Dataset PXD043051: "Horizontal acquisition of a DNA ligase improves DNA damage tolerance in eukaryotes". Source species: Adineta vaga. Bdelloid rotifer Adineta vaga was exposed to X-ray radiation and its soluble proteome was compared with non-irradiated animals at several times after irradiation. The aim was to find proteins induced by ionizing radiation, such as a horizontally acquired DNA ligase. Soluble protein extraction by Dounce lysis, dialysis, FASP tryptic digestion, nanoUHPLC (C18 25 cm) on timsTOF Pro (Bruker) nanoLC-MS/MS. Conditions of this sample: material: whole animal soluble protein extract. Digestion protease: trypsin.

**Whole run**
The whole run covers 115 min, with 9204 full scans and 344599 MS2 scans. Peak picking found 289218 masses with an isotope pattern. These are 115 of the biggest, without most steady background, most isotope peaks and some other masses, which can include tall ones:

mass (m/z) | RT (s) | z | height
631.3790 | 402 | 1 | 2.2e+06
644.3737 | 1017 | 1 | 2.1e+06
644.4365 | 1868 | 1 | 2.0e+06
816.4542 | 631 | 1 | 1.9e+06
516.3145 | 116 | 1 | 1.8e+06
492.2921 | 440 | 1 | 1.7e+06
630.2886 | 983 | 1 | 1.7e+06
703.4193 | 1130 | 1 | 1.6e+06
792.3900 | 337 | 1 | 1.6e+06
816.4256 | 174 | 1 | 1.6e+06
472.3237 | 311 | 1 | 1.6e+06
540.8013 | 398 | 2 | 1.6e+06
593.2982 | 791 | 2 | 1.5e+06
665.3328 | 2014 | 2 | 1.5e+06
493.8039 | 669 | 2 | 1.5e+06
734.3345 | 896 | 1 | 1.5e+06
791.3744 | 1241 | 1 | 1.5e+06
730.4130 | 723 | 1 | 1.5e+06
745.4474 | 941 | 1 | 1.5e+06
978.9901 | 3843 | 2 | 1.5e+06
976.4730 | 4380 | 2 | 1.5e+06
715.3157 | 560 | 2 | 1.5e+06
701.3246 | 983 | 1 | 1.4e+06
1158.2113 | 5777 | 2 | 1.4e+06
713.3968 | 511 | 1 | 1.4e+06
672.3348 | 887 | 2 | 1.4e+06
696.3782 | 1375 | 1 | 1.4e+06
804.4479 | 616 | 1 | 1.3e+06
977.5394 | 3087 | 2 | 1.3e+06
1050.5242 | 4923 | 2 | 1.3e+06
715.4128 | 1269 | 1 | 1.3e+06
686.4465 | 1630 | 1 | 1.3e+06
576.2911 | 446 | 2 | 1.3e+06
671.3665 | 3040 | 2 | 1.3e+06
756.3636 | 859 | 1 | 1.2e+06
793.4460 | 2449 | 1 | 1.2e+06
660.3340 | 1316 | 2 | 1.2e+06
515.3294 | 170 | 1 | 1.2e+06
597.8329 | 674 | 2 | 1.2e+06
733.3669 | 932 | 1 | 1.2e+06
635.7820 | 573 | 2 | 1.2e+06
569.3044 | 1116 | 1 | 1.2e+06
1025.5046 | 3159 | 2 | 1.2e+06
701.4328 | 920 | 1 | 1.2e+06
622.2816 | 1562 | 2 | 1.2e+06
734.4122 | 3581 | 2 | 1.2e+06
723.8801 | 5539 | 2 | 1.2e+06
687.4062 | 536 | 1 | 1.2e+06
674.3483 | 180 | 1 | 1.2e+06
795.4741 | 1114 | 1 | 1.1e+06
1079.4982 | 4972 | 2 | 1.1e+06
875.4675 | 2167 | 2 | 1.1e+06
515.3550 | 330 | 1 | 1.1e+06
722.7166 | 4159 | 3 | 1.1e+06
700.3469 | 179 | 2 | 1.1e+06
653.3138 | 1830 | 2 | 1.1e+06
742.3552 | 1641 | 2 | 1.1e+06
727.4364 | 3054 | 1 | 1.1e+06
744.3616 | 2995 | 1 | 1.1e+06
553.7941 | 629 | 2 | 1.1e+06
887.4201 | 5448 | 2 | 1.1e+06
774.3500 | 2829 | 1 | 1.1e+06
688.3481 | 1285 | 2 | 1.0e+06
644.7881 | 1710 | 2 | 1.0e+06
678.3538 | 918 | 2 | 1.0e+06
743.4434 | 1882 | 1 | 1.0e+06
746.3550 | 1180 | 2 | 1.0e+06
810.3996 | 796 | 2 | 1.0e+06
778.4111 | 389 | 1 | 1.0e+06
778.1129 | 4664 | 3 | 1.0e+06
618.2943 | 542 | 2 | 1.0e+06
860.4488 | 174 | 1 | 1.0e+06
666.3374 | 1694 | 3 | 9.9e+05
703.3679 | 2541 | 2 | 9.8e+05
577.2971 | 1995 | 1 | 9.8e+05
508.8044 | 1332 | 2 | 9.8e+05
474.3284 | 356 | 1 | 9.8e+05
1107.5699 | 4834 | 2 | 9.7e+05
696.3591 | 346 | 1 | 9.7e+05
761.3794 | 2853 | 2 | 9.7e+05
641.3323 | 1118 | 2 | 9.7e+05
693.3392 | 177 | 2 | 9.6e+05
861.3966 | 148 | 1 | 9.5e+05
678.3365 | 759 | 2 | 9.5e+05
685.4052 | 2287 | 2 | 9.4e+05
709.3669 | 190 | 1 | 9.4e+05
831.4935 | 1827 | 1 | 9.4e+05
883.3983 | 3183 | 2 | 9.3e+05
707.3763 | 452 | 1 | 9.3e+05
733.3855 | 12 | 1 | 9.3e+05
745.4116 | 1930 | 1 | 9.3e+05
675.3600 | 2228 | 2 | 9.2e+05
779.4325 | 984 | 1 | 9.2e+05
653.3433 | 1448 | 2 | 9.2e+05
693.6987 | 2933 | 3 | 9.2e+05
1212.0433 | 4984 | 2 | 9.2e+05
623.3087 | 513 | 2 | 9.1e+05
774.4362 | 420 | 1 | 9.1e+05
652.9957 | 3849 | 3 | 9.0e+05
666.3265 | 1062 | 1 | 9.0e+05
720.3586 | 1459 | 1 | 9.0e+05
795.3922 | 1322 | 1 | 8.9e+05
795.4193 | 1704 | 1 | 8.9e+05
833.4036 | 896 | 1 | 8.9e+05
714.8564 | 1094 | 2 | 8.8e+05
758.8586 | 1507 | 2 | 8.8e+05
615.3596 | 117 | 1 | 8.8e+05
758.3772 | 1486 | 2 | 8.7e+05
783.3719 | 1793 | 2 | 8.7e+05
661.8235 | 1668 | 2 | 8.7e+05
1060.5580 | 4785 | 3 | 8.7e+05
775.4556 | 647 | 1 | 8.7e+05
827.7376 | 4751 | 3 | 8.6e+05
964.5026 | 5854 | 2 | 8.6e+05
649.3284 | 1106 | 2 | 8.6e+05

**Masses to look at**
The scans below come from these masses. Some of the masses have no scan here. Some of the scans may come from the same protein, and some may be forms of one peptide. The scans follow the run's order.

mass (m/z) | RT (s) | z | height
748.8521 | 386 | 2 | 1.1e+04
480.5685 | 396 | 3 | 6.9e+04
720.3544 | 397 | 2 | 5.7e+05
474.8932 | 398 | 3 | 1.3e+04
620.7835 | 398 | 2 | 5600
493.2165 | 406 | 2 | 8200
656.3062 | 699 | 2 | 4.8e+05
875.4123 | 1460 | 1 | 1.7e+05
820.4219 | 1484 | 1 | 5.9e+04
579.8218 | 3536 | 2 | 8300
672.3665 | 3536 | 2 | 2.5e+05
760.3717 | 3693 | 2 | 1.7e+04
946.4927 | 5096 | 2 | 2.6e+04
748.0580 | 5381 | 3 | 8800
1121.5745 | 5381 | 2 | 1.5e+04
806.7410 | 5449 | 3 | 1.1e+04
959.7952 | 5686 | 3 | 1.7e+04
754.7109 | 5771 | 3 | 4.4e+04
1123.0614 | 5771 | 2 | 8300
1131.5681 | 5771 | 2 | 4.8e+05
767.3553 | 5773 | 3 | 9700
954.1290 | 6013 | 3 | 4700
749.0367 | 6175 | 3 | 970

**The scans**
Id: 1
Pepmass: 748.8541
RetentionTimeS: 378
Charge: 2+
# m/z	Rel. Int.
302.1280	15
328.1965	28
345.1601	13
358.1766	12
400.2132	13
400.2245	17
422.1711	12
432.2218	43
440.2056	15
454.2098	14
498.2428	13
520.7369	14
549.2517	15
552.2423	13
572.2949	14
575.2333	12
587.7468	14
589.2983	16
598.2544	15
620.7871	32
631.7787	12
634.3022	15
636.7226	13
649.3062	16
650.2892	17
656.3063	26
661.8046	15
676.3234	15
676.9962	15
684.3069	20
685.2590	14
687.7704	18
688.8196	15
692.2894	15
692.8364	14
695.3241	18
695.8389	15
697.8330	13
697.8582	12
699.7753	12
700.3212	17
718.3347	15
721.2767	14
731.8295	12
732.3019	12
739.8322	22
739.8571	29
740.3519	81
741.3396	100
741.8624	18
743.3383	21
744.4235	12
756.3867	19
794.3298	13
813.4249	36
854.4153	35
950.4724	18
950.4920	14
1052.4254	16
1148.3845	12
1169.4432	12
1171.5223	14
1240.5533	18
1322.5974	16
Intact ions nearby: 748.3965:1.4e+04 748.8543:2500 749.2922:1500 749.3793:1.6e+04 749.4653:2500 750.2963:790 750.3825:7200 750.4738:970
Fragment assignments: 432.2218 is y4, 684.3069 is y6 +HD, 520.7369 is y9 2+ +NEL, 1240.5533 is y11 +AE, 620.7871 is y11 2+, 656.3063 is y12 2+ +A, 328.1965 is b3 +K[Carbamidomethyl]AA, 700.3212 is b6 +ENE, 813.4249 is b7 +L, 950.4724 is b8 +H, 1322.5974 is b12, 661.8046 is b12 2+, 440.2056 is b4-NH3, 739.8571 is precursor-H2O 2+, 740.3519 is precursor-NH3 2+
Likeliest peptide: K[Carbamidomethyl]AAENELHDAADR, probability 0.75; or KAAENELH[Carbamidomethyl]DAADR, probability 0.10
Localization is not certain.

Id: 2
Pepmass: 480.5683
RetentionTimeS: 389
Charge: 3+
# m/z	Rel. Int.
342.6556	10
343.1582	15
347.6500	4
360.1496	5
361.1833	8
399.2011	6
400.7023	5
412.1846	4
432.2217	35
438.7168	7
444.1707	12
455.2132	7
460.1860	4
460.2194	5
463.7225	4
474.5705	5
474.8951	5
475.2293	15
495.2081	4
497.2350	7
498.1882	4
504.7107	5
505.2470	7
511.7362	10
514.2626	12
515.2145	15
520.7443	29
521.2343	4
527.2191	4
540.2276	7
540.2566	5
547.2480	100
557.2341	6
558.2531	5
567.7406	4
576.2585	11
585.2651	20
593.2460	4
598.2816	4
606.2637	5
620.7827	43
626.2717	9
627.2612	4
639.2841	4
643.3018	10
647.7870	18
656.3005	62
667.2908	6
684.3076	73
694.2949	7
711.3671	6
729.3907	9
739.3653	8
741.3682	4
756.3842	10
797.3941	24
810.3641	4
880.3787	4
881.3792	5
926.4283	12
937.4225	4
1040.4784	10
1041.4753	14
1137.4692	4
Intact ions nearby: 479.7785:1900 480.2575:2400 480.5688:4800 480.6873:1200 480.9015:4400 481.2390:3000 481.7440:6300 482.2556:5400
Fragment assignments: 361.1833 is y3 +ADR, 432.2217 is y4 +A, 547.2480 is y5 +D, 684.3076 is y6 +H, 342.6556 is y6 2+, 797.3941 is y7 +L, 399.2011 is y7 2+, 926.4283 is y8 +E, 463.7225 is y8 2+, 1040.4784 is y9 +N, 520.7443 is y9 2+, 585.2651 is y10 2+ +E, 620.7827 is y11 2+ +A, 656.3005 is y12 2+ +A, 514.2626 is b5, 643.3018 is b6 +E, 756.3842 is b7 +L, 540.2566 is b10 2+ +HDA, 667.2908 is y6-NH3, 455.2132 is y8-NH3 2+, 511.7362 is y9-H2O 2+, 576.2585 is y10-H2O 2+, 647.7870 is y12-NH3 2+, 497.2350 is b5-NH3, 626.2717 is b6-NH3, 739.3653 is b7-NH3, 438.7168 is b8-NH3 2+, 474.5705 is precursor-H2O 3+, 474.8951 is precursor-NH3 3+, 444.1707 is int. AENE
Likeliest peptide: KAAENELHDAADR, probability 0.99

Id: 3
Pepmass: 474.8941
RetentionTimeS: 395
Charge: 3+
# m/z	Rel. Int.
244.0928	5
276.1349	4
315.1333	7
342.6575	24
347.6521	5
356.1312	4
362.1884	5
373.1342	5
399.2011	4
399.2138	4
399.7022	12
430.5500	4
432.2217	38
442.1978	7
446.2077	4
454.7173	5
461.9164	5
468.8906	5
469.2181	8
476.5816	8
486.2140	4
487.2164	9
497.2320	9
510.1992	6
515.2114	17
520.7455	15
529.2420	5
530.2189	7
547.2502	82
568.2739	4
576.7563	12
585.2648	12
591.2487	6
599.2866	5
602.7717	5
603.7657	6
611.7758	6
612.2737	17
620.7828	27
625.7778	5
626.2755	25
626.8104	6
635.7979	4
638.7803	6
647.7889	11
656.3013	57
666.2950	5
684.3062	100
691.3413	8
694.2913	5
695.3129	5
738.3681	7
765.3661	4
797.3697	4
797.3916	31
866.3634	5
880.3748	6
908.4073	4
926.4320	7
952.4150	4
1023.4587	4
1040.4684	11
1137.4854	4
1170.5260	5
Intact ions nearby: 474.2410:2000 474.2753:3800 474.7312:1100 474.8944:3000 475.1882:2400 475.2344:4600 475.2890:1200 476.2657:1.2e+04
Fragment assignments: -
Likeliest peptide: unidentified

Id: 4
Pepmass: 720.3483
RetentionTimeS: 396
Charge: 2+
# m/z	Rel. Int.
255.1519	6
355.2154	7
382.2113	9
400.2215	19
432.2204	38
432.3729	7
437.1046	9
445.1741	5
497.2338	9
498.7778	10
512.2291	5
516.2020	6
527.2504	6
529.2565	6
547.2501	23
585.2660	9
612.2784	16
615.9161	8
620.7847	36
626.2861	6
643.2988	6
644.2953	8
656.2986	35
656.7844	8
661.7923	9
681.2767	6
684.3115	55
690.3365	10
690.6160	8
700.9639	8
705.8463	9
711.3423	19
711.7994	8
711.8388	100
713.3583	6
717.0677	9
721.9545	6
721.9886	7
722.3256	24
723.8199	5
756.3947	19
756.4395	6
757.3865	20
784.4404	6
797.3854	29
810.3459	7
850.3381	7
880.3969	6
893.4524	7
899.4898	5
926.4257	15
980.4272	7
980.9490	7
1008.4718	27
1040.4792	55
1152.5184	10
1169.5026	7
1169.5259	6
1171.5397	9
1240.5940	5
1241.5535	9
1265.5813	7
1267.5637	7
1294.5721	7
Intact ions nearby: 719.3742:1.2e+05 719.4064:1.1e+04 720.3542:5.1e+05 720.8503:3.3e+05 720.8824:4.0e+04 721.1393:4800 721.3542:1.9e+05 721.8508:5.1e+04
The same neutral mass as scan 2, at another charge and at about the same time. The peaks in common include that scan's y5, y6, y7, y8, y9, y10 2+, y11 2+ and y12 2+.
Fragment assignments: 432.2204 is y4, 547.2501 is y5 +D, 684.3115 is y6 +H, 797.3854 is y7 +L, 926.4257 is y8 +E, 1040.4792 is y9 +N, 1169.5259 is y10 +E, 585.2660 is y10 2+, 620.7847 is y11 2+ +A, 656.2986 is y12 2+ +A, 400.2215 is b4, 643.2988 is b6 +NE, 756.3947 is b7 +L, 893.4524 is b8 +H, 1008.4718 is b9 +D, 1265.5813 is b12 +AAD, 512.2291 is y9-NH3 2+, 612.2784 is y11-NH3 2+, 1294.5721 is y12-NH3, 382.2113 is b4-H2O, 497.2338 is b5-NH3, 626.2861 is b6-NH3, 711.3423 is precursor-H2O 2+, 711.8388 is precursor-NH3 2+
Likeliest peptide: KAAENELHDAADR, probability 0.99

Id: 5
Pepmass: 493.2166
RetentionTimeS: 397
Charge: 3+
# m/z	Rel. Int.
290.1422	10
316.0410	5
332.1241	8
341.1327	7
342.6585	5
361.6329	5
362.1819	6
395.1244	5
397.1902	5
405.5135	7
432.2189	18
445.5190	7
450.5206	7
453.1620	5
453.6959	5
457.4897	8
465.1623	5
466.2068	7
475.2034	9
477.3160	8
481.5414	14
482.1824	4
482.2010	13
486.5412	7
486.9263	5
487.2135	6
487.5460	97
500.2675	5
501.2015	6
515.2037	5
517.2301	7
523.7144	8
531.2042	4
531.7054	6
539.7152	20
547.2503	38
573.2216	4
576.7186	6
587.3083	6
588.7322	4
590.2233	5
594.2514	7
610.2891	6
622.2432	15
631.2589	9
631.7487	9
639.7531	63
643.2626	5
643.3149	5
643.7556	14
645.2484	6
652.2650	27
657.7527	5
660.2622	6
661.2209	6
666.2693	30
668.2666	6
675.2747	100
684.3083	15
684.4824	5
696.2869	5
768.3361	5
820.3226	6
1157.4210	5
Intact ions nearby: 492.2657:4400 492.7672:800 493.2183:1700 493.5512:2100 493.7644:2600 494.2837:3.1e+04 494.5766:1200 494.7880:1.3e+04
Relative to scan 2, the neutral mass is about 37.94 Da heavier. Shared peaks include that scan's y4, y5, y6 and y6 2+. Moved by the same mass, divided by the ion's charge: that scan's y9 2+ to 539.7152, y11 2+ to 639.7531, y12 2+ to 675.2747.
Fragment assignments: 290.1422 is y2 +DR, 432.2189 is y4 +AA, 547.2503 is y5 +D, 684.3083 is y6 +H, 342.6585 is y6 2+, 539.7152 is y9 2+ +NE[Cation:Ca]L, 639.7531 is y11 2+ +AE, 675.2747 is y12 2+ +A, 450.5206 is y12 3+, 341.1327 is b6 2+, 466.2068 is b8 2+ +LH, 523.7144 is b9 2+ +D, 652.2650 is b12 2+ +AAD, 531.2042 is y9-NH3 2+, 666.2693 is y12-H2O 2+, 332.1241 is b6-H2O 2+, 515.2037 is b9-NH3 2+, 643.2626 is b12-H2O 2+, 643.7556 is b12-NH3 2+, 487.2135 is precursor-H2O 3+, 487.5460 is precursor-NH3 3+, 395.1244 is int. NE[Cation:Ca]L
Likeliest peptide: KAAENELHDAADR and a calcium ion in place of two protons (+37.947 Da), position not fixed by the fragments, probability 0.90

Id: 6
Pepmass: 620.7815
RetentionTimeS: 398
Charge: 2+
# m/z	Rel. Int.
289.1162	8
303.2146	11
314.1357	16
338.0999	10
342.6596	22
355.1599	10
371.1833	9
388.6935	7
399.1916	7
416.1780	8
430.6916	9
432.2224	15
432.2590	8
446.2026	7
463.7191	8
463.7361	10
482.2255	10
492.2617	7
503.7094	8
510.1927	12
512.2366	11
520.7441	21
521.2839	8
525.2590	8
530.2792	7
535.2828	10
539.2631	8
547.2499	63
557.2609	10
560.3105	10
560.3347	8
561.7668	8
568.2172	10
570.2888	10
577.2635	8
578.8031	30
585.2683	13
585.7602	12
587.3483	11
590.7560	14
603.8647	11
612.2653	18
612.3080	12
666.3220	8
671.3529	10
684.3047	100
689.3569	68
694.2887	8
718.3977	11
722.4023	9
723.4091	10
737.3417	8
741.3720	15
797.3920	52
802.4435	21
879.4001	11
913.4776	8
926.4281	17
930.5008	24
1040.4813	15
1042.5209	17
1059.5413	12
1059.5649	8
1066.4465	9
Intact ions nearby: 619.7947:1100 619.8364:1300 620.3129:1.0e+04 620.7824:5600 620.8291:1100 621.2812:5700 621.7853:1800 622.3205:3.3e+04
Relative to scan 4, the neutral mass is about 199.13 Da lighter. The two peak together, so the shorter may have broken off the longer in the ion source. Shared peaks include scan 4's y4, y5, y6, y7, y8, y9 and y10 2+. Moved by the same mass: scan 4's b7 to 557.2609 (b5 here), b12 to 1066.4465 (b10 here).
Fragment assignments: 432.2224 is y4, 547.2499 is y5 +D, 684.3047 is y6 +H, 342.6596 is y6 2+, 797.3920 is y7 +L, 926.4281 is y8 +E, 463.7191 is y8 2+, 1040.4813 is y9 +N, 520.7441 is y9 2+, 585.2683 is y10 2+ +E, 557.2609 is b5, 1066.4465 is b10, 512.2366 is y9-NH3 2+, 612.2653 is precursor-NH3 2+
Likeliest peptide: AENELHDAADR, probability 0.99

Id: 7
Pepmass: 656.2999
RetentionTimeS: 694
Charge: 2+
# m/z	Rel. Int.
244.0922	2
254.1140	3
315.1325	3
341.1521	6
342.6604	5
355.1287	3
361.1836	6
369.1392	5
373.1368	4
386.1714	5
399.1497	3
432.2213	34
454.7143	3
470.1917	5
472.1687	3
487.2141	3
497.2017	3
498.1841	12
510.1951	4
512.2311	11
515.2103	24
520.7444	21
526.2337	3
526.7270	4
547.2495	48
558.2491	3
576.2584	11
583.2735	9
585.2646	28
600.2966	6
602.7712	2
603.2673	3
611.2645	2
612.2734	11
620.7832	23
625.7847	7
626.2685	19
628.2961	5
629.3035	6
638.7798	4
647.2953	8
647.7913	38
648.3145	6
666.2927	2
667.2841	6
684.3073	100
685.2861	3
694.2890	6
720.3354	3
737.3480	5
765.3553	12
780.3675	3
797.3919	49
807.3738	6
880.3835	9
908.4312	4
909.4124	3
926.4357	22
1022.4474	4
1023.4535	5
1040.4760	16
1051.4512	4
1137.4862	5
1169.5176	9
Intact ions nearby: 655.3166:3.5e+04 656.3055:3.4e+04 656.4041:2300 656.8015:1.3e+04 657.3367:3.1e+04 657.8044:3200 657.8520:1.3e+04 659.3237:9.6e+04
Against scan 6, the neutral mass is about 71.04 Da heavier. Recurring here: that scan's y5, y6, y6 2+, y7, y8, y9, y9 2+ and y10 2+. Moved by the same mass: scan 6's b5 to 628.2961 (b6 here), b10 to 1137.4862 (b11 here).
Fragment assignments: 361.1836 is y3 +ADR, 432.2213 is y4 +A, 547.2495 is y5 +D, 684.3073 is y6 +H, 342.6604 is y6 2+, 797.3919 is y7 +L, 926.4357 is y8 +E, 1040.4760 is y9 +N, 520.7444 is y9 2+, 1169.5176 is y10 +E, 585.2646 is y10 2+, 620.7832 is y11 2+ +A, 386.1714 is b4, 515.2103 is b5 +E, 628.2961 is b6 +L, 765.3553 is b7 +H, 880.3835 is b8 +D, 1022.4474 is b10 +AA, 1137.4862 is b11 +D, 666.2927 is y6-H2O, 667.2841 is y6-NH3, 780.3675 is y7-NH3, 908.4312 is y8-H2O, 909.4124 is y8-NH3, 454.7143 is y8-H2O 2+, 1023.4535 is y9-NH3, 512.2311 is y9-NH3 2+, 576.2584 is y10-H2O 2+, 612.2734 is y11-NH3 2+, 254.1140 is b3-H2O, 369.1392 is b4-NH3, 497.2017 is b5-H2O, 498.1841 is b5-NH3, 611.2645 is b6-NH3, 487.2141 is a5, 600.2966 is a6, 647.2953 is precursor-H2O 2+, 647.7913 is precursor-NH3 2+, 244.0922 is int. EN, 315.1325 is int. AEN, 355.1287 is int. ENE-H2O, 373.1368 is int. ENE
Likeliest peptide: AAENELHDAADR, probability 0.99

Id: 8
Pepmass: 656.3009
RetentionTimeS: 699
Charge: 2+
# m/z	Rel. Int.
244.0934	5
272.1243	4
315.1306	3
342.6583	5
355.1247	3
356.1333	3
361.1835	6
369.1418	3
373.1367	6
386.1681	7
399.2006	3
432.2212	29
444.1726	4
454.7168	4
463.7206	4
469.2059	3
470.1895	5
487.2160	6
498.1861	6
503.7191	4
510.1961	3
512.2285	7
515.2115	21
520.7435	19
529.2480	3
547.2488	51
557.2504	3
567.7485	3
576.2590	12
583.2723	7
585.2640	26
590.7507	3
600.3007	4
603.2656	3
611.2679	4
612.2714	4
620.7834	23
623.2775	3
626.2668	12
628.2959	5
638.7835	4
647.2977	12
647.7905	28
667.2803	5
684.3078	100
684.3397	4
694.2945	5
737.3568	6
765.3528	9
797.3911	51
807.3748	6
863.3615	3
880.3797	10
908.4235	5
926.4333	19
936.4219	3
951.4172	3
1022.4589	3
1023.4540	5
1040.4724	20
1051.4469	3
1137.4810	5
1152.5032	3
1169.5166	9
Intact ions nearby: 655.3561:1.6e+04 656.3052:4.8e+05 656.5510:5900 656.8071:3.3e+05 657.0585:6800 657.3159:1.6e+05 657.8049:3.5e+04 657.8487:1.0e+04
Same precursor as scan 7 and at about the same time. Recurring here: scan 7's y6 2+, y7, y8, y9, y9 2+, y10, y10 2+ and y11 2+.
Fragment assignments: 361.1835 is y3 +ADR, 432.2212 is y4 +A, 547.2488 is y5 +D, 684.3078 is y6 +H, 342.6583 is y6 2+, 797.3911 is y7 +L, 399.2006 is y7 2+, 926.4333 is y8 +E, 463.7206 is y8 2+, 1040.4724 is y9 +N, 520.7435 is y9 2+, 1169.5166 is y10 +E, 585.2640 is y10 2+, 620.7834 is y11 2+ +A, 272.1243 is b3 +AAE, 386.1681 is b4 +N, 515.2115 is b5 +E, 628.2959 is b6 +L, 765.3528 is b7 +H, 880.3797 is b8 +D, 951.4172 is b9 +A, 1022.4589 is b10 +A, 1137.4810 is b11 +D, 667.2803 is y6-NH3, 908.4235 is y8-H2O, 454.7168 is y8-H2O 2+, 1023.4540 is y9-NH3, 512.2285 is y9-NH3 2+, 1152.5032 is y10-NH3, 576.2590 is y10-H2O 2+, 612.2714 is y11-NH3 2+, 369.1418 is b4-NH3, 498.1861 is b5-NH3, 611.2679 is b6-NH3, 863.3615 is b8-NH3, 487.2160 is a5, 600.3007 is a6, 737.3568 is a7, 647.2977 is precursor-H2O 2+, 647.7905 is precursor-NH3 2+, 244.0934 is int. EN, 315.1306 is int. AEN, 355.1247 is int. ENE-H2O, 373.1367 is int. ENE, 444.1726 is int. AENE
Likeliest peptide: AAENELHDAADR, probability 0.99

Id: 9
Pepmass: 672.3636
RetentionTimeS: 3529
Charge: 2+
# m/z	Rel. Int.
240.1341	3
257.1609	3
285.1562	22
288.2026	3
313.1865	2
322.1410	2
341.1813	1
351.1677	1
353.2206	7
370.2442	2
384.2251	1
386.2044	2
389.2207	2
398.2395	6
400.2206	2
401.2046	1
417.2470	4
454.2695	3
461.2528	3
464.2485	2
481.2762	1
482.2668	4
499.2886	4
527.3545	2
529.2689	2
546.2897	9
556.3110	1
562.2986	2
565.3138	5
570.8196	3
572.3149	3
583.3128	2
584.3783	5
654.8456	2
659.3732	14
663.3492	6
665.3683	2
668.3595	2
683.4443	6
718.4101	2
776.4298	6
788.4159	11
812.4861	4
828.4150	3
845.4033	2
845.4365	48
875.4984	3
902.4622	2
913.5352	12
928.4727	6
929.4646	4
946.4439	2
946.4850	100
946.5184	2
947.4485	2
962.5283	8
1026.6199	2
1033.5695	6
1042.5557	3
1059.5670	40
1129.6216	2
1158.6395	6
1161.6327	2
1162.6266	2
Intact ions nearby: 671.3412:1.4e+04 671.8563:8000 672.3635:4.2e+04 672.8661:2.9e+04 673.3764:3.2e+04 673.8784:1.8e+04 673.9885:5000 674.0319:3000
Fragment assignments: 288.2026 is y2 +LR, 417.2470 is y3 +E, 546.2897 is y4 +E, 659.3732 is y5 +L, 788.4159 is y6 +E, 845.4365 is y7 +G, 946.4850 is y8 +T, 1059.5670 is y9 +I, 1158.6395 is y10 +V, 285.1562 is b3 +ANV, 398.2395 is b4 +I, 499.2886 is b5 +T, 556.3110 is b6 +G, 400.2206 is y3-NH3, 828.4150 is y7-NH3, 928.4727 is y8-H2O, 929.4646 is y8-NH3, 570.8196 is y10-H2O 2+, 481.2762 is b5-H2O, 482.2668 is b5-NH3, 257.1609 is a3, 370.2442 is a4, 401.2046 is int. ITGE
Likeliest peptide: ANVITGELEELR, probability 0.99

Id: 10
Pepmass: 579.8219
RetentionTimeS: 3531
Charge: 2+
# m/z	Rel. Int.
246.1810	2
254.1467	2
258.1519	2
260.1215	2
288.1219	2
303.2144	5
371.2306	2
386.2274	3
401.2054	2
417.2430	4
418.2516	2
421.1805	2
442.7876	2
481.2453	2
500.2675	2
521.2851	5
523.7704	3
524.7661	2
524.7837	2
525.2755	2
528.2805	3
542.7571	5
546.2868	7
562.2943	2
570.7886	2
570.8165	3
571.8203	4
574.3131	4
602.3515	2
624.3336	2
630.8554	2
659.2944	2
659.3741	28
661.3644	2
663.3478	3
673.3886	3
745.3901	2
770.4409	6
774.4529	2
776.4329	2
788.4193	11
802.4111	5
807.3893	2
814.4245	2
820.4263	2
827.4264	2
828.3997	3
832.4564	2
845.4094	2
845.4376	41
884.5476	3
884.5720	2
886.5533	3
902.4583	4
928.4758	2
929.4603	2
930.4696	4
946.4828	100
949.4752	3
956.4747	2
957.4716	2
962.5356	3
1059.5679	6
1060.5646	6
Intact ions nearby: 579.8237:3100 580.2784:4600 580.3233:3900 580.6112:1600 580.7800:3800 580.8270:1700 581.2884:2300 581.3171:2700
Against scan 9, this peptide measures about 185.08 Da lighter. The two peak together, so the shorter may have broken off the longer in the ion source. Recurring here: that scan's y3, y4, y5, y6, y7, y8 and y9. Moved by the same mass: scan 9's b6 to 371.2306 (b4 here).
Fragment assignments: 417.2430 is y3 +ELR, 546.2868 is y4 +E, 659.3741 is y5 +L, 788.4193 is y6 +E, 845.4376 is y7 +G, 946.4828 is y8 +T, 1059.5679 is y9 +I, 371.2306 is b4, 500.2675 is b5 +E, 528.2805 is y4-H2O, 827.4264 is y7-H2O, 828.3997 is y7-NH3, 928.4758 is y8-H2O, 929.4603 is y8-NH3, 521.2851 is y9-H2O 2+, 570.8165 is precursor-H2O 2+, 401.2054 is int. ITGE, 1060.5646 is y9 M+1
Likeliest peptide: VITGELEELR, probability 0.99

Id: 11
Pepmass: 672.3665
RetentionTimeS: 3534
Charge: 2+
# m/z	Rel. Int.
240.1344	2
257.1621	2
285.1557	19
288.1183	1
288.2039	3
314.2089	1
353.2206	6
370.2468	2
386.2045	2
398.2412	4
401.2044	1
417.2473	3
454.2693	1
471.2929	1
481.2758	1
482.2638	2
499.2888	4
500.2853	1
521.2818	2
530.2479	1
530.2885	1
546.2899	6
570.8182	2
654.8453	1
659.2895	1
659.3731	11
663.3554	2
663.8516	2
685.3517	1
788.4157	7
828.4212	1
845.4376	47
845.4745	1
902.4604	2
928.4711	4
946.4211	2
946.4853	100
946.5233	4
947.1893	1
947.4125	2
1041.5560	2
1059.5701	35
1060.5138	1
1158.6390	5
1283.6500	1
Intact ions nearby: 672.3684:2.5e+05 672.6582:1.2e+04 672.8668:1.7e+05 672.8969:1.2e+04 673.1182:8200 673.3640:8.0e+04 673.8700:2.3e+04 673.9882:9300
The same precursor as scan 9 and at about the same time. Recurring here: scan 9's y3, y4, y5, y6, y7, y8, y9 and y10.
Fragment assignments: 288.2039 is y2 +LR, 417.2473 is y3 +E, 546.2899 is y4 +E, 659.3731 is y5 +L, 788.4157 is y6 +E, 845.4376 is y7 +G, 946.4853 is y8 +T, 1059.5701 is y9 +I, 530.2885 is y9 2+, 1158.6390 is y10 +V, 285.1557 is b3 +ANV, 398.2412 is b4 +I, 499.2888 is b5 +T, 685.3517 is b7 +GE, 928.4711 is y8-H2O, 1041.5560 is y9-H2O, 521.2818 is y9-H2O 2+, 570.8182 is y10-H2O 2+, 481.2758 is b5-H2O, 482.2638 is b5-NH3, 257.1621 is a3, 370.2468 is a4, 471.2929 is a5, 663.3554 is precursor-H2O 2+, 663.8516 is precursor-NH3 2+, 288.1183 is int. TGE, 314.2089 is int. VIT, 401.2044 is int. ITGE
Likeliest peptide: ANVITGELEELR, probability 0.99

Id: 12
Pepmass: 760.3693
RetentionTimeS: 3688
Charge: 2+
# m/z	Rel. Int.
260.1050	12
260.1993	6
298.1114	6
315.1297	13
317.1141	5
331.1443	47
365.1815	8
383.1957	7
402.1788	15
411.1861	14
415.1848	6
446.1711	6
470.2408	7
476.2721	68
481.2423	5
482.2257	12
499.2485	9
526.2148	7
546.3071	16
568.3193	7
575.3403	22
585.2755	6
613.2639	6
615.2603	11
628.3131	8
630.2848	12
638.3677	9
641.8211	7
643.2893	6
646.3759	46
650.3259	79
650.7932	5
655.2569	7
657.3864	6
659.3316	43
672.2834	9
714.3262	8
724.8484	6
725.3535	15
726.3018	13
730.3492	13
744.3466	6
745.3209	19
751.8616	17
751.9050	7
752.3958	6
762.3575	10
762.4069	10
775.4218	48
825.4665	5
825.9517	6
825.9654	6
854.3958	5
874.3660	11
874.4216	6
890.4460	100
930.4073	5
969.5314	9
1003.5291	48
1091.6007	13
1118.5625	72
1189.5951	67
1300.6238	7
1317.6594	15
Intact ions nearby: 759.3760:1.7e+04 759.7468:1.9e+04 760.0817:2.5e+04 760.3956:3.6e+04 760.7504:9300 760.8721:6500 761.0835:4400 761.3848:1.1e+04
Fragment assignments: 260.1993 is y2 +LK, 476.2721 is y4 +SE, 575.3403 is y5 +V, 646.3759 is y6 +A, 775.4218 is y7 +E, 890.4460 is y8 +D, 1003.5291 is y9 +L, 1118.5625 is y10 +D, 1189.5951 is y11 +A, 1317.6594 is y12 +Q, 659.3316 is y12 2+, 724.8484 is y13 2+ +M, 331.1443 is b3 +AMQ, 402.1788 is b4 +A, 630.2848 is b6 +DL, 745.3209 is b7 +D, 874.3660 is b8 +E, 1300.6238 is y12-NH3, 650.3259 is y12-H2O 2+, 613.2639 is b6-NH3, 751.8616 is precursor-NH3 2+, 260.1050 is int. MQ, 315.1297 is int. QAD, 415.1848 is int. ADLD, 446.1711 is int. MQAD
Likeliest peptide: AMQADLDEAVSELK, probability 0.99

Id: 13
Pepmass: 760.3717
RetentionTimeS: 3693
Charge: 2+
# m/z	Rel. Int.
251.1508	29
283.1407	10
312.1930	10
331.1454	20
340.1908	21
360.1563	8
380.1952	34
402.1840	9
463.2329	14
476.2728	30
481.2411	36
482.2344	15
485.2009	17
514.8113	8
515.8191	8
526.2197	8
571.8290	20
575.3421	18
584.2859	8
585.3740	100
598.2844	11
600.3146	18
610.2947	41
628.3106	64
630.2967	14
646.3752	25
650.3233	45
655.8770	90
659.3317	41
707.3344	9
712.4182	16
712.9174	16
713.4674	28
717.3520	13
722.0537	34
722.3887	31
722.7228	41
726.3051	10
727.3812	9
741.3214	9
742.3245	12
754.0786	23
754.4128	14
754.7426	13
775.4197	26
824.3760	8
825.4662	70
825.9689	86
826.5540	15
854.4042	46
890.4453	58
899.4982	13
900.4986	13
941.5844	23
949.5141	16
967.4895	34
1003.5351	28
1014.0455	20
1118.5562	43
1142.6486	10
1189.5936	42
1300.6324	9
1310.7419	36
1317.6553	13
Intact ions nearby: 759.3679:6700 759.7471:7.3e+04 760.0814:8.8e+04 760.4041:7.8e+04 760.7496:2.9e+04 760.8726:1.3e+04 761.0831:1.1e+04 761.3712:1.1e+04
The same precursor as scan 12 and at about the same time. Shared peaks include scan 12's y6, y7, y8, y9, y10, y11, y12 and y12 2+.
Fragment assignments: 476.2728 is y4, 575.3421 is y5 +V, 646.3752 is y6 +A, 775.4197 is y7 +E, 890.4453 is y8 +D, 1003.5351 is y9 +L, 1118.5562 is y10 +D, 1189.5936 is y11 +A, 1317.6553 is y12 +Q, 659.3317 is y12 2+, 331.1454 is b3 +AMQ, 402.1840 is b4 +A, 630.2967 is b6 +DL, 1300.6324 is y12-NH3, 650.3233 is y12-H2O 2+
Likeliest peptide: AMQADLDEAVSELK, probability 0.99

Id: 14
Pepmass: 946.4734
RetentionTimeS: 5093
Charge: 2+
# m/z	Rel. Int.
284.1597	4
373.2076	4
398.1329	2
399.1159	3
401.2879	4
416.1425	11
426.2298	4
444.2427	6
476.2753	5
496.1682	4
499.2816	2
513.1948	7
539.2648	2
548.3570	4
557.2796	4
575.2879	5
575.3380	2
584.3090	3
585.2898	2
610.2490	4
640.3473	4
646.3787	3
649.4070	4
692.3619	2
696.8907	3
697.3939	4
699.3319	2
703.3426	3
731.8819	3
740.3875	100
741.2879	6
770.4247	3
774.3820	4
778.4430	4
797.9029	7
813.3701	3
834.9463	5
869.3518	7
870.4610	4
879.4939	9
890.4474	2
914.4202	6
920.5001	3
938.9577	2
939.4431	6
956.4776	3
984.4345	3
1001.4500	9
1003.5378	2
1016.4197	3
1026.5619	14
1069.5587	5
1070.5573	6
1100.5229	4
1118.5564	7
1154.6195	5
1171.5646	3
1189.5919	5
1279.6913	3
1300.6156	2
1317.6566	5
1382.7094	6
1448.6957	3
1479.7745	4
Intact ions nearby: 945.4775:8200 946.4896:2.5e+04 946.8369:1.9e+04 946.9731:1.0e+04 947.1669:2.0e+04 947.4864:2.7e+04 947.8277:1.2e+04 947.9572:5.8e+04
Relative to scan 13, this peptide measures about 372.20 Da heavier. The peaks in common include scan 13's y4, y5, y6, y8, y9, y10, y11 and y12. Shifted by that mass: that scan's b3 to 703.3426 (b7 here), b4 to 774.3820 (b8 here).
Fragment assignments: 476.2753 is y4, 575.3380 is y5 +V, 646.3787 is y6 +A, 890.4474 is y8 +DE, 1003.5378 is y9 +L, 1118.5564 is y10 +D, 1189.5919 is y11 +A, 1317.6566 is y12 +Q, 1448.6957 is y13 +M, 373.2076 is b4, 444.2427 is b5 +A, 575.2879 is b6 +M, 703.3426 is b7 +Q, 774.3820 is b8 +A, 1300.6156 is y12-NH3, 284.1597 is b3-H2O, 426.2298 is b5-H2O, 557.2796 is b6-H2O
Likeliest peptide: STIAAMQADLDEAVSELK, probability 0.99

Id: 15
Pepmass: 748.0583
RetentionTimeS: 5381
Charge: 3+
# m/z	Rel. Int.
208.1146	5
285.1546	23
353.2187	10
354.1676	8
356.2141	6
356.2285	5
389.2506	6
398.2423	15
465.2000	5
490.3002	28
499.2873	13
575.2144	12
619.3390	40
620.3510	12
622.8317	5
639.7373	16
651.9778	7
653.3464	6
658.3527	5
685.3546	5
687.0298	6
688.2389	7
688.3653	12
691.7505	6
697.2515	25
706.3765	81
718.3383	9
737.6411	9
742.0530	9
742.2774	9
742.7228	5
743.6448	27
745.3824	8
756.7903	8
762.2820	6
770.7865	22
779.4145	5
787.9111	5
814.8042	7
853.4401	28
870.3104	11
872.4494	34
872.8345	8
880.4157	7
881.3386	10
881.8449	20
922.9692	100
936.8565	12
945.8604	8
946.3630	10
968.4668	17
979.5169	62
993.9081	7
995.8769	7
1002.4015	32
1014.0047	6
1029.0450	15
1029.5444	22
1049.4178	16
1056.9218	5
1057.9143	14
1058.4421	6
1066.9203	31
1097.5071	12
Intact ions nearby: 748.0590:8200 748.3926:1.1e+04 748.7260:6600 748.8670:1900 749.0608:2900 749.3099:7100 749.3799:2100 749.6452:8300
Against scan 11, the neutral mass is about 898.43 Da heavier. Shared peaks include that scan's b3, b4, b5 and b7. Moved by the same mass, divided by the ion's charge: scan 11's y9 2+ to 979.5169 (y17 2+ here).
Fragment assignments: 745.3824 is y6, 658.3527 is y11 2+, 779.4145 is y13 2+ +LE, 872.4494 is y15 2+ +GE, 922.9692 is y16 2+ +T, 979.5169 is y17 2+ +I, 653.3464 is y17 3+, 1029.0450 is y18 2+ +V, 285.1546 is b3 +ANV, 398.2423 is b4 +I, 499.2873 is b5 +T, 685.3546 is b7 +GE, 742.0530 is precursor-H2O 3+, 1029.5444 is y18 2+ M+1
Likeliest peptide: ANVITGELEELRTALEQAER, probability 0.90

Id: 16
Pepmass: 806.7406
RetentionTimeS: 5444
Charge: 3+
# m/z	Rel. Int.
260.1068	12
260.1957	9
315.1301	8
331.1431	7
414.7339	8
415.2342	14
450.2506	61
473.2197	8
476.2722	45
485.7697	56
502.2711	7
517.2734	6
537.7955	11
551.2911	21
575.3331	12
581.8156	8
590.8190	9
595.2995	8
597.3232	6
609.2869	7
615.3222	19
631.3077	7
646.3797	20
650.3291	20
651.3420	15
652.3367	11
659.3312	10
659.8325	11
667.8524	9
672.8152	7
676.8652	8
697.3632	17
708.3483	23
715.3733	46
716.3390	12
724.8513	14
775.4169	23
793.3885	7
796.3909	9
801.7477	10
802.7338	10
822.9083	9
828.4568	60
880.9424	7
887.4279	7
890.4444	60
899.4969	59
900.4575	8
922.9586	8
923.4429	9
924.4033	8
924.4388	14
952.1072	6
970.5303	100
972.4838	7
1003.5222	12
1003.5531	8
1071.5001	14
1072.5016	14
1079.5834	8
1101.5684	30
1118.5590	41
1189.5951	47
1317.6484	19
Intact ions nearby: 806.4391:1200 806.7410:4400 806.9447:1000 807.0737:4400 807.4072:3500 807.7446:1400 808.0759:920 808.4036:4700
Compared with scan 14, the neutral mass is about 526.27 Da heavier. Shared peaks include that scan's y4, y5, y6, y8, y9, y10, y11 and y12. Shifted by that mass: that scan's b5 to 970.5303 (b9 here), b6 to 1101.5684 (b10 here).
Fragment assignments: 260.1957 is y2 +LK, 476.2722 is y4 +SE, 575.3331 is y5 +V, 646.3797 is y6 +A, 775.4169 is y7 +E, 890.4444 is y8 +D, 1003.5222 is y9 +L, 502.2711 is y9 2+, 1118.5590 is y10 +D, 1189.5951 is y11 +A, 595.2995 is y11 2+, 1317.6484 is y12 +Q, 659.3312 is y12 2+, 724.8513 is y13 2+ +M, 715.3733 is b6, 828.4568 is b7 +I, 414.7339 is b7 2+, 899.4969 is b8 +A, 450.2506 is b8 2+, 970.5303 is b9 +A, 485.7697 is b9 2+, 1101.5684 is b10 +M, 551.2911 is b10 2+, 615.3222 is b11 2+ +Q, 708.3483 is b13 2+ +AD, 650.3291 is y12-H2O 2+, 716.3390 is y13-NH3 2+, 697.3632 is b6-H2O, 1071.5001 is b20-NH3 2+, 260.1068 is int. MQ, 315.1301 is int. QAD, 331.1431 is int. AMQ, 659.8325 is y12 2+ M+1
Likeliest peptide: RQLESTIAAMQADLDEAVSELK, probability 0.99

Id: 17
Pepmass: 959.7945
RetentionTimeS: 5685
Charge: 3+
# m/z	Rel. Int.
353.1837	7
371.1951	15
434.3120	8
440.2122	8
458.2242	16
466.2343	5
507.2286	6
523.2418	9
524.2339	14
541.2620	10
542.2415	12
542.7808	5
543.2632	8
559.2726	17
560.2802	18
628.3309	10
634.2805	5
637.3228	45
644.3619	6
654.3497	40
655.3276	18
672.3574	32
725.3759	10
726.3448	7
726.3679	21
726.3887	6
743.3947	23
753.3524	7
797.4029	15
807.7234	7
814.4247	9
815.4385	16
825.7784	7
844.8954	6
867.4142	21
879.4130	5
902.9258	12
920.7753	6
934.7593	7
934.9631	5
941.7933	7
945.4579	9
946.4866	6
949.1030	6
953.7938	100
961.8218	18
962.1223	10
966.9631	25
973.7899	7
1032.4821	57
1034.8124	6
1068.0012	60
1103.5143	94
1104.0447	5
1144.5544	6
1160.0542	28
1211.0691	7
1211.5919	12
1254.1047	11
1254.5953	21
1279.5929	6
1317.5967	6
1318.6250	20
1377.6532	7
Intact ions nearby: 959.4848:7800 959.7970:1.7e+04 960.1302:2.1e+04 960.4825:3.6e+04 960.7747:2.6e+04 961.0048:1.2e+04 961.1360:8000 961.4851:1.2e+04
Fragment assignments: 634.2805 is y5, 753.3524 is y13 2+, 867.4142 is y15 2+ +DL, 902.9258 is y16 2+ +A, 966.9631 is y17 2+ +Q, 1032.4821 is y18 2+ +M, 1068.0012 is y19 2+ +A, 1103.5143 is y20 2+ +A, 1160.0542 is y21 2+ +I, 1254.1047 is y23 2+ +ST, 1318.6250 is y24 2+ +E, 879.4130 is y24 3+, 371.1951 is b3 +QLE, 458.2242 is b4 +S, 559.2726 is b5 +T, 672.3574 is b6 +I, 743.3947 is b7 +A, 814.4247 is b8 +A, 1144.5544 is b11 +MQA, 353.1837 is b3-H2O, 440.2122 is b4-H2O, 541.2620 is b5-H2O, 542.2415 is b5-NH3, 654.3497 is b6-H2O, 655.3276 is b6-NH3, 725.3759 is b7-H2O, 726.3679 is b7-NH3, 797.4029 is b8-NH3, 644.3619 is a6, 953.7938 is precursor-H2O 3+
Likeliest peptide: QLESTIAAMQADLDEAVSELKNSEER, probability 0.90

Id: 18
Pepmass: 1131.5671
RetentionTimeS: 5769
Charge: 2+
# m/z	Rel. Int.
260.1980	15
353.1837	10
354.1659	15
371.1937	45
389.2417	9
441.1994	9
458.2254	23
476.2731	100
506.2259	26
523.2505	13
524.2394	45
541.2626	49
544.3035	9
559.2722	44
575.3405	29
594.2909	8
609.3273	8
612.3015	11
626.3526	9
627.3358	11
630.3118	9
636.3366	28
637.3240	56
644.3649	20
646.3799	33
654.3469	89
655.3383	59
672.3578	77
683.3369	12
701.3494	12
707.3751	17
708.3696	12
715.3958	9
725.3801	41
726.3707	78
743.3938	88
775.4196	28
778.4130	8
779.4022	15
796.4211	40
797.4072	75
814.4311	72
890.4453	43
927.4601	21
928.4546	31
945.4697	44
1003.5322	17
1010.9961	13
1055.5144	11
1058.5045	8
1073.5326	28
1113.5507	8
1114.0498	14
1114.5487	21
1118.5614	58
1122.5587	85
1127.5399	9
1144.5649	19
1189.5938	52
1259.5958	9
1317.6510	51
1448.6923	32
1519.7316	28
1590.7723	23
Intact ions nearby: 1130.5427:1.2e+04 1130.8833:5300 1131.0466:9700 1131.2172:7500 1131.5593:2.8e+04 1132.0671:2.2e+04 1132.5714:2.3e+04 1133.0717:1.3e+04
Relative to scan 16, the neutral mass is about 156.08 Da lighter. The peaks in common include that scan's y5, y6, y7, y8, y9, y10, y11 and y12. Moved by the same mass: scan 16's b9 to 814.4311 (b8 here), b10 to 945.4697 (b9 here).
Fragment assignments: 260.1980 is y2 +LK, 389.2417 is y3 +E, 476.2731 is y4 +S, 575.3405 is y5 +V, 646.3799 is y6 +A, 775.4196 is y7 +E, 890.4453 is y8 +D, 1003.5322 is y9 +L, 1118.5614 is y10 +D, 1189.5938 is y11 +A, 1317.6510 is y12 +Q, 1448.6923 is y13 +M, 1519.7316 is y14 +A, 1590.7723 is y15 +A, 1010.9961 is y19 2+, 371.1937 is b3 +QLE, 458.2254 is b4 +S, 559.2722 is b5 +T, 672.3578 is b6 +I, 743.3938 is b7 +A, 814.4311 is b8 +A, 945.4697 is b9 +M, 1073.5326 is b10 +Q, 1144.5649 is b11 +A, 1259.5958 is b12 +D, 353.1837 is b3-H2O, 354.1659 is b3-NH3, 441.1994 is b4-NH3, 541.2626 is b5-H2O, 654.3469 is b6-H2O, 655.3383 is b6-NH3, 725.3801 is b7-H2O, 726.3707 is b7-NH3, 796.4211 is b8-H2O, 797.4072 is b8-NH3, 927.4601 is b9-H2O, 928.4546 is b9-NH3, 1055.5144 is b10-H2O, 1127.5399 is b11-NH3, 644.3649 is a6, 715.3958 is a7, 1122.5587 is precursor-H2O 2+
Likeliest peptide: QLESTIAAMQADLDEAVSELK, probability 0.99

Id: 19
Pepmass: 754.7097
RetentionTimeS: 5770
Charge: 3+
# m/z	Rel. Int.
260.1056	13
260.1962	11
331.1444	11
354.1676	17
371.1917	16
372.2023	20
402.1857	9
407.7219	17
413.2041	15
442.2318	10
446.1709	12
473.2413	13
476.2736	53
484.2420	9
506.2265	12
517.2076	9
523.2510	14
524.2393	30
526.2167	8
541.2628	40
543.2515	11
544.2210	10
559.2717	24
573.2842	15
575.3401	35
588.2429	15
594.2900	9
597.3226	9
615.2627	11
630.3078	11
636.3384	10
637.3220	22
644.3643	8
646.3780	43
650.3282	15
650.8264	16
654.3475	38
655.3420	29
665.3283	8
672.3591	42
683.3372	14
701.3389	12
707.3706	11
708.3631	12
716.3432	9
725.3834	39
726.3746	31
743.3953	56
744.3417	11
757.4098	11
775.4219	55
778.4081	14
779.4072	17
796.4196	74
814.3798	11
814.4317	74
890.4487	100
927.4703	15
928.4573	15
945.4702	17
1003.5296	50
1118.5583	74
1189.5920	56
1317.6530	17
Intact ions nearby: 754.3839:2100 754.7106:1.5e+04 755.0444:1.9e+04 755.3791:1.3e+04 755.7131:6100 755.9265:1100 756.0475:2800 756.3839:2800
Same neutral mass as scan 18, in a different charge state and at about the same time. The peaks in common include scan 18's y5, y6, y7, y8, y9, y10, y11 and y12.
Fragment assignments: 260.1962 is y2 +LK, 476.2736 is y4 +SE, 575.3401 is y5 +V, 646.3780 is y6 +A, 775.4219 is y7 +E, 890.4487 is y8 +D, 1003.5296 is y9 +L, 1118.5583 is y10 +D, 1189.5920 is y11 +A, 1317.6530 is y12 +Q, 371.1917 is b3 +QLE, 559.2717 is b5 +ST, 672.3591 is b6 +I, 743.3953 is b7 +A, 814.4317 is b8 +A, 945.4702 is b9 +M, 757.4098 is y7-H2O, 650.3282 is y12-H2O 2+, 716.3432 is y13-NH3 2+, 354.1676 is b3-NH3, 541.2628 is b5-H2O, 654.3475 is b6-H2O, 725.3834 is b7-H2O, 726.3746 is b7-NH3, 796.4196 is b8-H2O, 927.4703 is b9-H2O, 644.3643 is a6, 260.1056 is int. MQ, 331.1444 is int. AMQ, 446.1709 is int. MQAD, 650.8264 is y12-H2O 2+ M+1
Likeliest peptide: QLESTIAAMQADLDEAVSELK, probability 0.99

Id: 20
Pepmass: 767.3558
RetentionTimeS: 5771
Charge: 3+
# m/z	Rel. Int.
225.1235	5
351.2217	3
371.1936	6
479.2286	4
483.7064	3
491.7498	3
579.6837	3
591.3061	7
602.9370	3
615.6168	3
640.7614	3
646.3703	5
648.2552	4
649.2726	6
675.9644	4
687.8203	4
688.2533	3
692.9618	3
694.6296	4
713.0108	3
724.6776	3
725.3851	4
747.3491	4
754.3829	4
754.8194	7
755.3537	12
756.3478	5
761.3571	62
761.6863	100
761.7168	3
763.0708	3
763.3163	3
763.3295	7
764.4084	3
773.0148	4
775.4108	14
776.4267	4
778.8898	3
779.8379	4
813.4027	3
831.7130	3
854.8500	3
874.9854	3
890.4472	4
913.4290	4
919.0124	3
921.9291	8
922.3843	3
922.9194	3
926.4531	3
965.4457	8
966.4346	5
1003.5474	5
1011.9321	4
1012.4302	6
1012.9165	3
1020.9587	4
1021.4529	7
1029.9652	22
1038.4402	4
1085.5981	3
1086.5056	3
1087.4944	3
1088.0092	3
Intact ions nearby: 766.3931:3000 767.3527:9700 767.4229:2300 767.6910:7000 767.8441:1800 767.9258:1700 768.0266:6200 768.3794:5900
Fragment assignments: 646.3703 is y6, 775.4108 is y7 +E, 890.4472 is y8 +D, 921.9291 is y17 2+, 965.4457 is y18 2+ +S, 1029.9652 is y19 2+ +E, 1086.5056 is y20 2+ +L, 724.6776 is y20 3+, 371.1936 is b3 +QLE, 1020.9587 is y19-H2O 2+, 1021.4529 is y19-NH3 2+, 225.1235 is b2-NH3, 725.3851 is b7-H2O, 761.3571 is precursor-H2O 3+, 761.6863 is precursor-NH3 3+
Likeliest peptide: QLESTIAAMQADLDEAVSELK with a calcium ion in place of two protons (+37.947 Da); the site is not settled, probability 0.40; or another sequence or form, probability 0.60

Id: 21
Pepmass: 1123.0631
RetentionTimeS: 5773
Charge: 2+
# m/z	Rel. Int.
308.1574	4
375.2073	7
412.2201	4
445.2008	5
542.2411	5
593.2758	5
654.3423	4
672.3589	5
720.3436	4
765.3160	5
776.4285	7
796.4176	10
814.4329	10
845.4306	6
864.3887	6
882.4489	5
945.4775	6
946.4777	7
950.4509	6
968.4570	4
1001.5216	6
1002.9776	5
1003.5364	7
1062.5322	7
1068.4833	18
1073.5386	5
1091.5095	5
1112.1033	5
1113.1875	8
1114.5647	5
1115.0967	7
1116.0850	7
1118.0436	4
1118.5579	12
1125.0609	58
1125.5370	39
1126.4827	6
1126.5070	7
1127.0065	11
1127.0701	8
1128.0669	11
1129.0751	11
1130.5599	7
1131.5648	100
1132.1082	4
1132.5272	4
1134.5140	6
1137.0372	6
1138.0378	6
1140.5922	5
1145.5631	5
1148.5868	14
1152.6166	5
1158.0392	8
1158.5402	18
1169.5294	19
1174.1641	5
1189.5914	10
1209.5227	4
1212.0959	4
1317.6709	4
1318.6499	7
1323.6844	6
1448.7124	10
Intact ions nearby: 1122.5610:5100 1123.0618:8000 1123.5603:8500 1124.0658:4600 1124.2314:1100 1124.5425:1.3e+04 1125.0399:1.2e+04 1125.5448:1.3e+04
Compared with scan 19, the neutral mass is about 17.00 Da lighter. The peaks in common include that scan's y9, y10, y11 and y12.
Fragment assignments: 1003.5364 is y9, 1118.5579 is y10 +D, 1189.5914 is y11 +A, 1317.6709 is y12 +Q, 1448.7124 is y13 +M, 946.4777 is y18 2+, 542.2411 is b5
Likeliest peptide: [Gln->pyro-Glu]-QLESTIAAMQADLDEAVSELK, probability 0.90

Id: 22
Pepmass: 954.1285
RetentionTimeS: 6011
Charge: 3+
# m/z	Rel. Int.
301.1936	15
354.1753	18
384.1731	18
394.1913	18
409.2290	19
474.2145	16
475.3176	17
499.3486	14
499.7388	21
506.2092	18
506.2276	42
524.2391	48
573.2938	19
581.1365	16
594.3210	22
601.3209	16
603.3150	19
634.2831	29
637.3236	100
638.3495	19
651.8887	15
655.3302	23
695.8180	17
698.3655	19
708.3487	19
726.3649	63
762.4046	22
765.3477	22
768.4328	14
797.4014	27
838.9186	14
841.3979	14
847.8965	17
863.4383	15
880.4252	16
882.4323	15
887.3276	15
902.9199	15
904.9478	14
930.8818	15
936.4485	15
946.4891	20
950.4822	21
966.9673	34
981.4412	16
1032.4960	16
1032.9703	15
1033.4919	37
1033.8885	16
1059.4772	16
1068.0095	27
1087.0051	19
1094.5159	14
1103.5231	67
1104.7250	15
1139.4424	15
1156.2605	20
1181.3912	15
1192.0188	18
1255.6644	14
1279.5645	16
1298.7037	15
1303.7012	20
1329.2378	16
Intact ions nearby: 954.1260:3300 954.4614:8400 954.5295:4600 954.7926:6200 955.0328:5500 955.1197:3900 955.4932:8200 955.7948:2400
Against scan 17, the neutral mass is about 17.00 Da lighter. Recurring here: that scan's y5, y16 2+, y17 2+, y18 2+, y19 2+ and y20 2+.
Fragment assignments: 634.2831 is y5, 902.9199 is y16 2+, 966.9673 is y17 2+ +Q, 1032.4960 is y18 2+ +M, 1068.0095 is y19 2+ +A, 1103.5231 is y20 2+ +A, 655.3302 is b6, 726.3649 is b7 +A, 797.4014 is b8 +A, 1059.4772 is y19-NH3 2+, 1094.5159 is y20-H2O 2+, 524.2391 is b5-H2O, 637.3236 is b6-H2O, 708.3487 is b7-H2O
Likeliest peptide: [Gln->pyro-Glu]-QLESTIAAMQADLDEAVSELKNSEER, probability 0.60; or another sequence or form, probability 0.40

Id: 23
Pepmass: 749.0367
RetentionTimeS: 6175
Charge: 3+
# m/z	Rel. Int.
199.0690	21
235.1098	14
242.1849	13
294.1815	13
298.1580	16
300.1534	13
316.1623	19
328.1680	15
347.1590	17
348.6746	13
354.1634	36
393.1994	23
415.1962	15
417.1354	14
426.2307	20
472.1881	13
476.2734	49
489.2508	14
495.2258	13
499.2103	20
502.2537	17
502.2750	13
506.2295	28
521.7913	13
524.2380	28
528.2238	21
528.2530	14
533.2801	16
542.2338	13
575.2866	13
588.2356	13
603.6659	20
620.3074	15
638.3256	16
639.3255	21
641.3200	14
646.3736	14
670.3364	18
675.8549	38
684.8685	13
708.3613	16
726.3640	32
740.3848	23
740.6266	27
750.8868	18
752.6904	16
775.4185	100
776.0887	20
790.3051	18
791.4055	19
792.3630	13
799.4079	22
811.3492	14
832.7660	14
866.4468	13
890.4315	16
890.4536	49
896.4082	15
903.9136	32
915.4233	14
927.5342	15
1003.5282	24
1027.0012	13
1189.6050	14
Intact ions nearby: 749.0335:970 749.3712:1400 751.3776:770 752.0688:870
Compared with scan 19, the neutral mass is about 17.02 Da lighter. Shared peaks include that scan's y4, y6, y7, y8, y9 and y11. Shifted by that mass: that scan's b3 to 354.1634, b7 to 726.3640.
Fragment assignments: 476.2734 is y4, 646.3736 is y6 +AV, 775.4185 is y7 +E, 890.4536 is y8 +D, 1003.5282 is y9 +L, 502.2750 is y9 2+, 1189.6050 is y11 +AD, 354.1634 is b3 +[Gln->pyro-Glu]-QLE, 726.3640 is b7, 242.1849 is y2-H2O, 524.2380 is b5-H2O, 708.3613 is b7-H2O, 300.1534 is int. ADL
Likeliest peptide: [Gln->pyro-Glu]-QLESTIAAMQADLDEAVSELK, probability 0.90

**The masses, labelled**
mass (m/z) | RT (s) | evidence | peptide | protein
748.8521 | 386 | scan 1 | K[Carbamidomethyl]AAENELHDAADR (site uncertain) | Myosin heavy chain (A0A814KYG7)
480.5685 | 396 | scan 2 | KAAENELHDAADR | Myosin heavy chain (A0A814KYG7)
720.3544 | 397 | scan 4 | KAAENELHDAADR | Myosin heavy chain (A0A814KYG7)
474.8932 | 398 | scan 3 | unknown | -
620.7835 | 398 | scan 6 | AENELHDAADR | Myosin heavy chain (A0A814KYG7)
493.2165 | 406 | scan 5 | KAAENELHDAADR with a calcium ion in place of two protons (+37.947 Da); the site is not settled | Myosin heavy chain (A0A814KYG7)
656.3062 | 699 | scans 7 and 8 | AAENELHDAADR | Myosin heavy chain (A0A814KYG7)
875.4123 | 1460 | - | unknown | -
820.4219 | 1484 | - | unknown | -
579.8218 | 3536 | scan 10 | VITGELEELR | Myosin heavy chain (A0A814KYG7)
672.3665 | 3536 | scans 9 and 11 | ANVITGELEELR | Myosin heavy chain (A0A814KYG7)
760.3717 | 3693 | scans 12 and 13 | AMQADLDEAVSELK | Myosin heavy chain (A0A814KYG7)
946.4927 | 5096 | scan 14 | STIAAMQADLDEAVSELK | Myosin heavy chain (A0A814KYG7)
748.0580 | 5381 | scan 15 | ANVITGELEELRTALEQAER | Myosin heavy chain (A0A814KYG7)
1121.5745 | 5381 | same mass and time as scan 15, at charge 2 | ANVITGELEELRTALEQAER | Myosin heavy chain (A0A814KYG7)
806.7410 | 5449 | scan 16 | RQLESTIAAMQADLDEAVSELK | Myosin heavy chain (A0A814KYG7)
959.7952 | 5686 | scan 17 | QLESTIAAMQADLDEAVSELKNSEER | Myosin heavy chain (A0A814KYG7)
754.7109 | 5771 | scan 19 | QLESTIAAMQADLDEAVSELK | Myosin heavy chain (A0A814KYG7)
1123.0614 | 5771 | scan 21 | [Gln->pyro-Glu]-QLESTIAAMQADLDEAVSELK | Myosin heavy chain (A0A814KYG7)
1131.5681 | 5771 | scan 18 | QLESTIAAMQADLDEAVSELK | Myosin heavy chain (A0A814KYG7)
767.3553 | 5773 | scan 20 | QLESTIAAMQADLDEAVSELK with a calcium ion in place of two protons (+37.947 Da) (unlocalised) (only a guess) | Myosin heavy chain (A0A814KYG7), if the peptide is right
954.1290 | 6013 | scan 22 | [Gln->pyro-Glu]-QLESTIAAMQADLDEAVSELKNSEER (uncertain) | Myosin heavy chain (A0A814KYG7), if the peptide is right
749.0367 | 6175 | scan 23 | [Gln->pyro-Glu]-QLESTIAAMQADLDEAVSELK | Myosin heavy chain (A0A814KYG7)

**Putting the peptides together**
- Scans 1, 2, 4, 5, 6, 7, 8, 9, 10, 11, 12, 13, 14, 15, 16, 17, 18, 19, 21 and 23: 11 peptides of Myosin heavy chain (EDS130_LOCUS17796, A0A814KYG7, Adineta ricciae). These scans cover residues 2028-2047, 2050-2062 and 2078-2104 of its 2309 residues. Scans 20 and 22 may belong here too.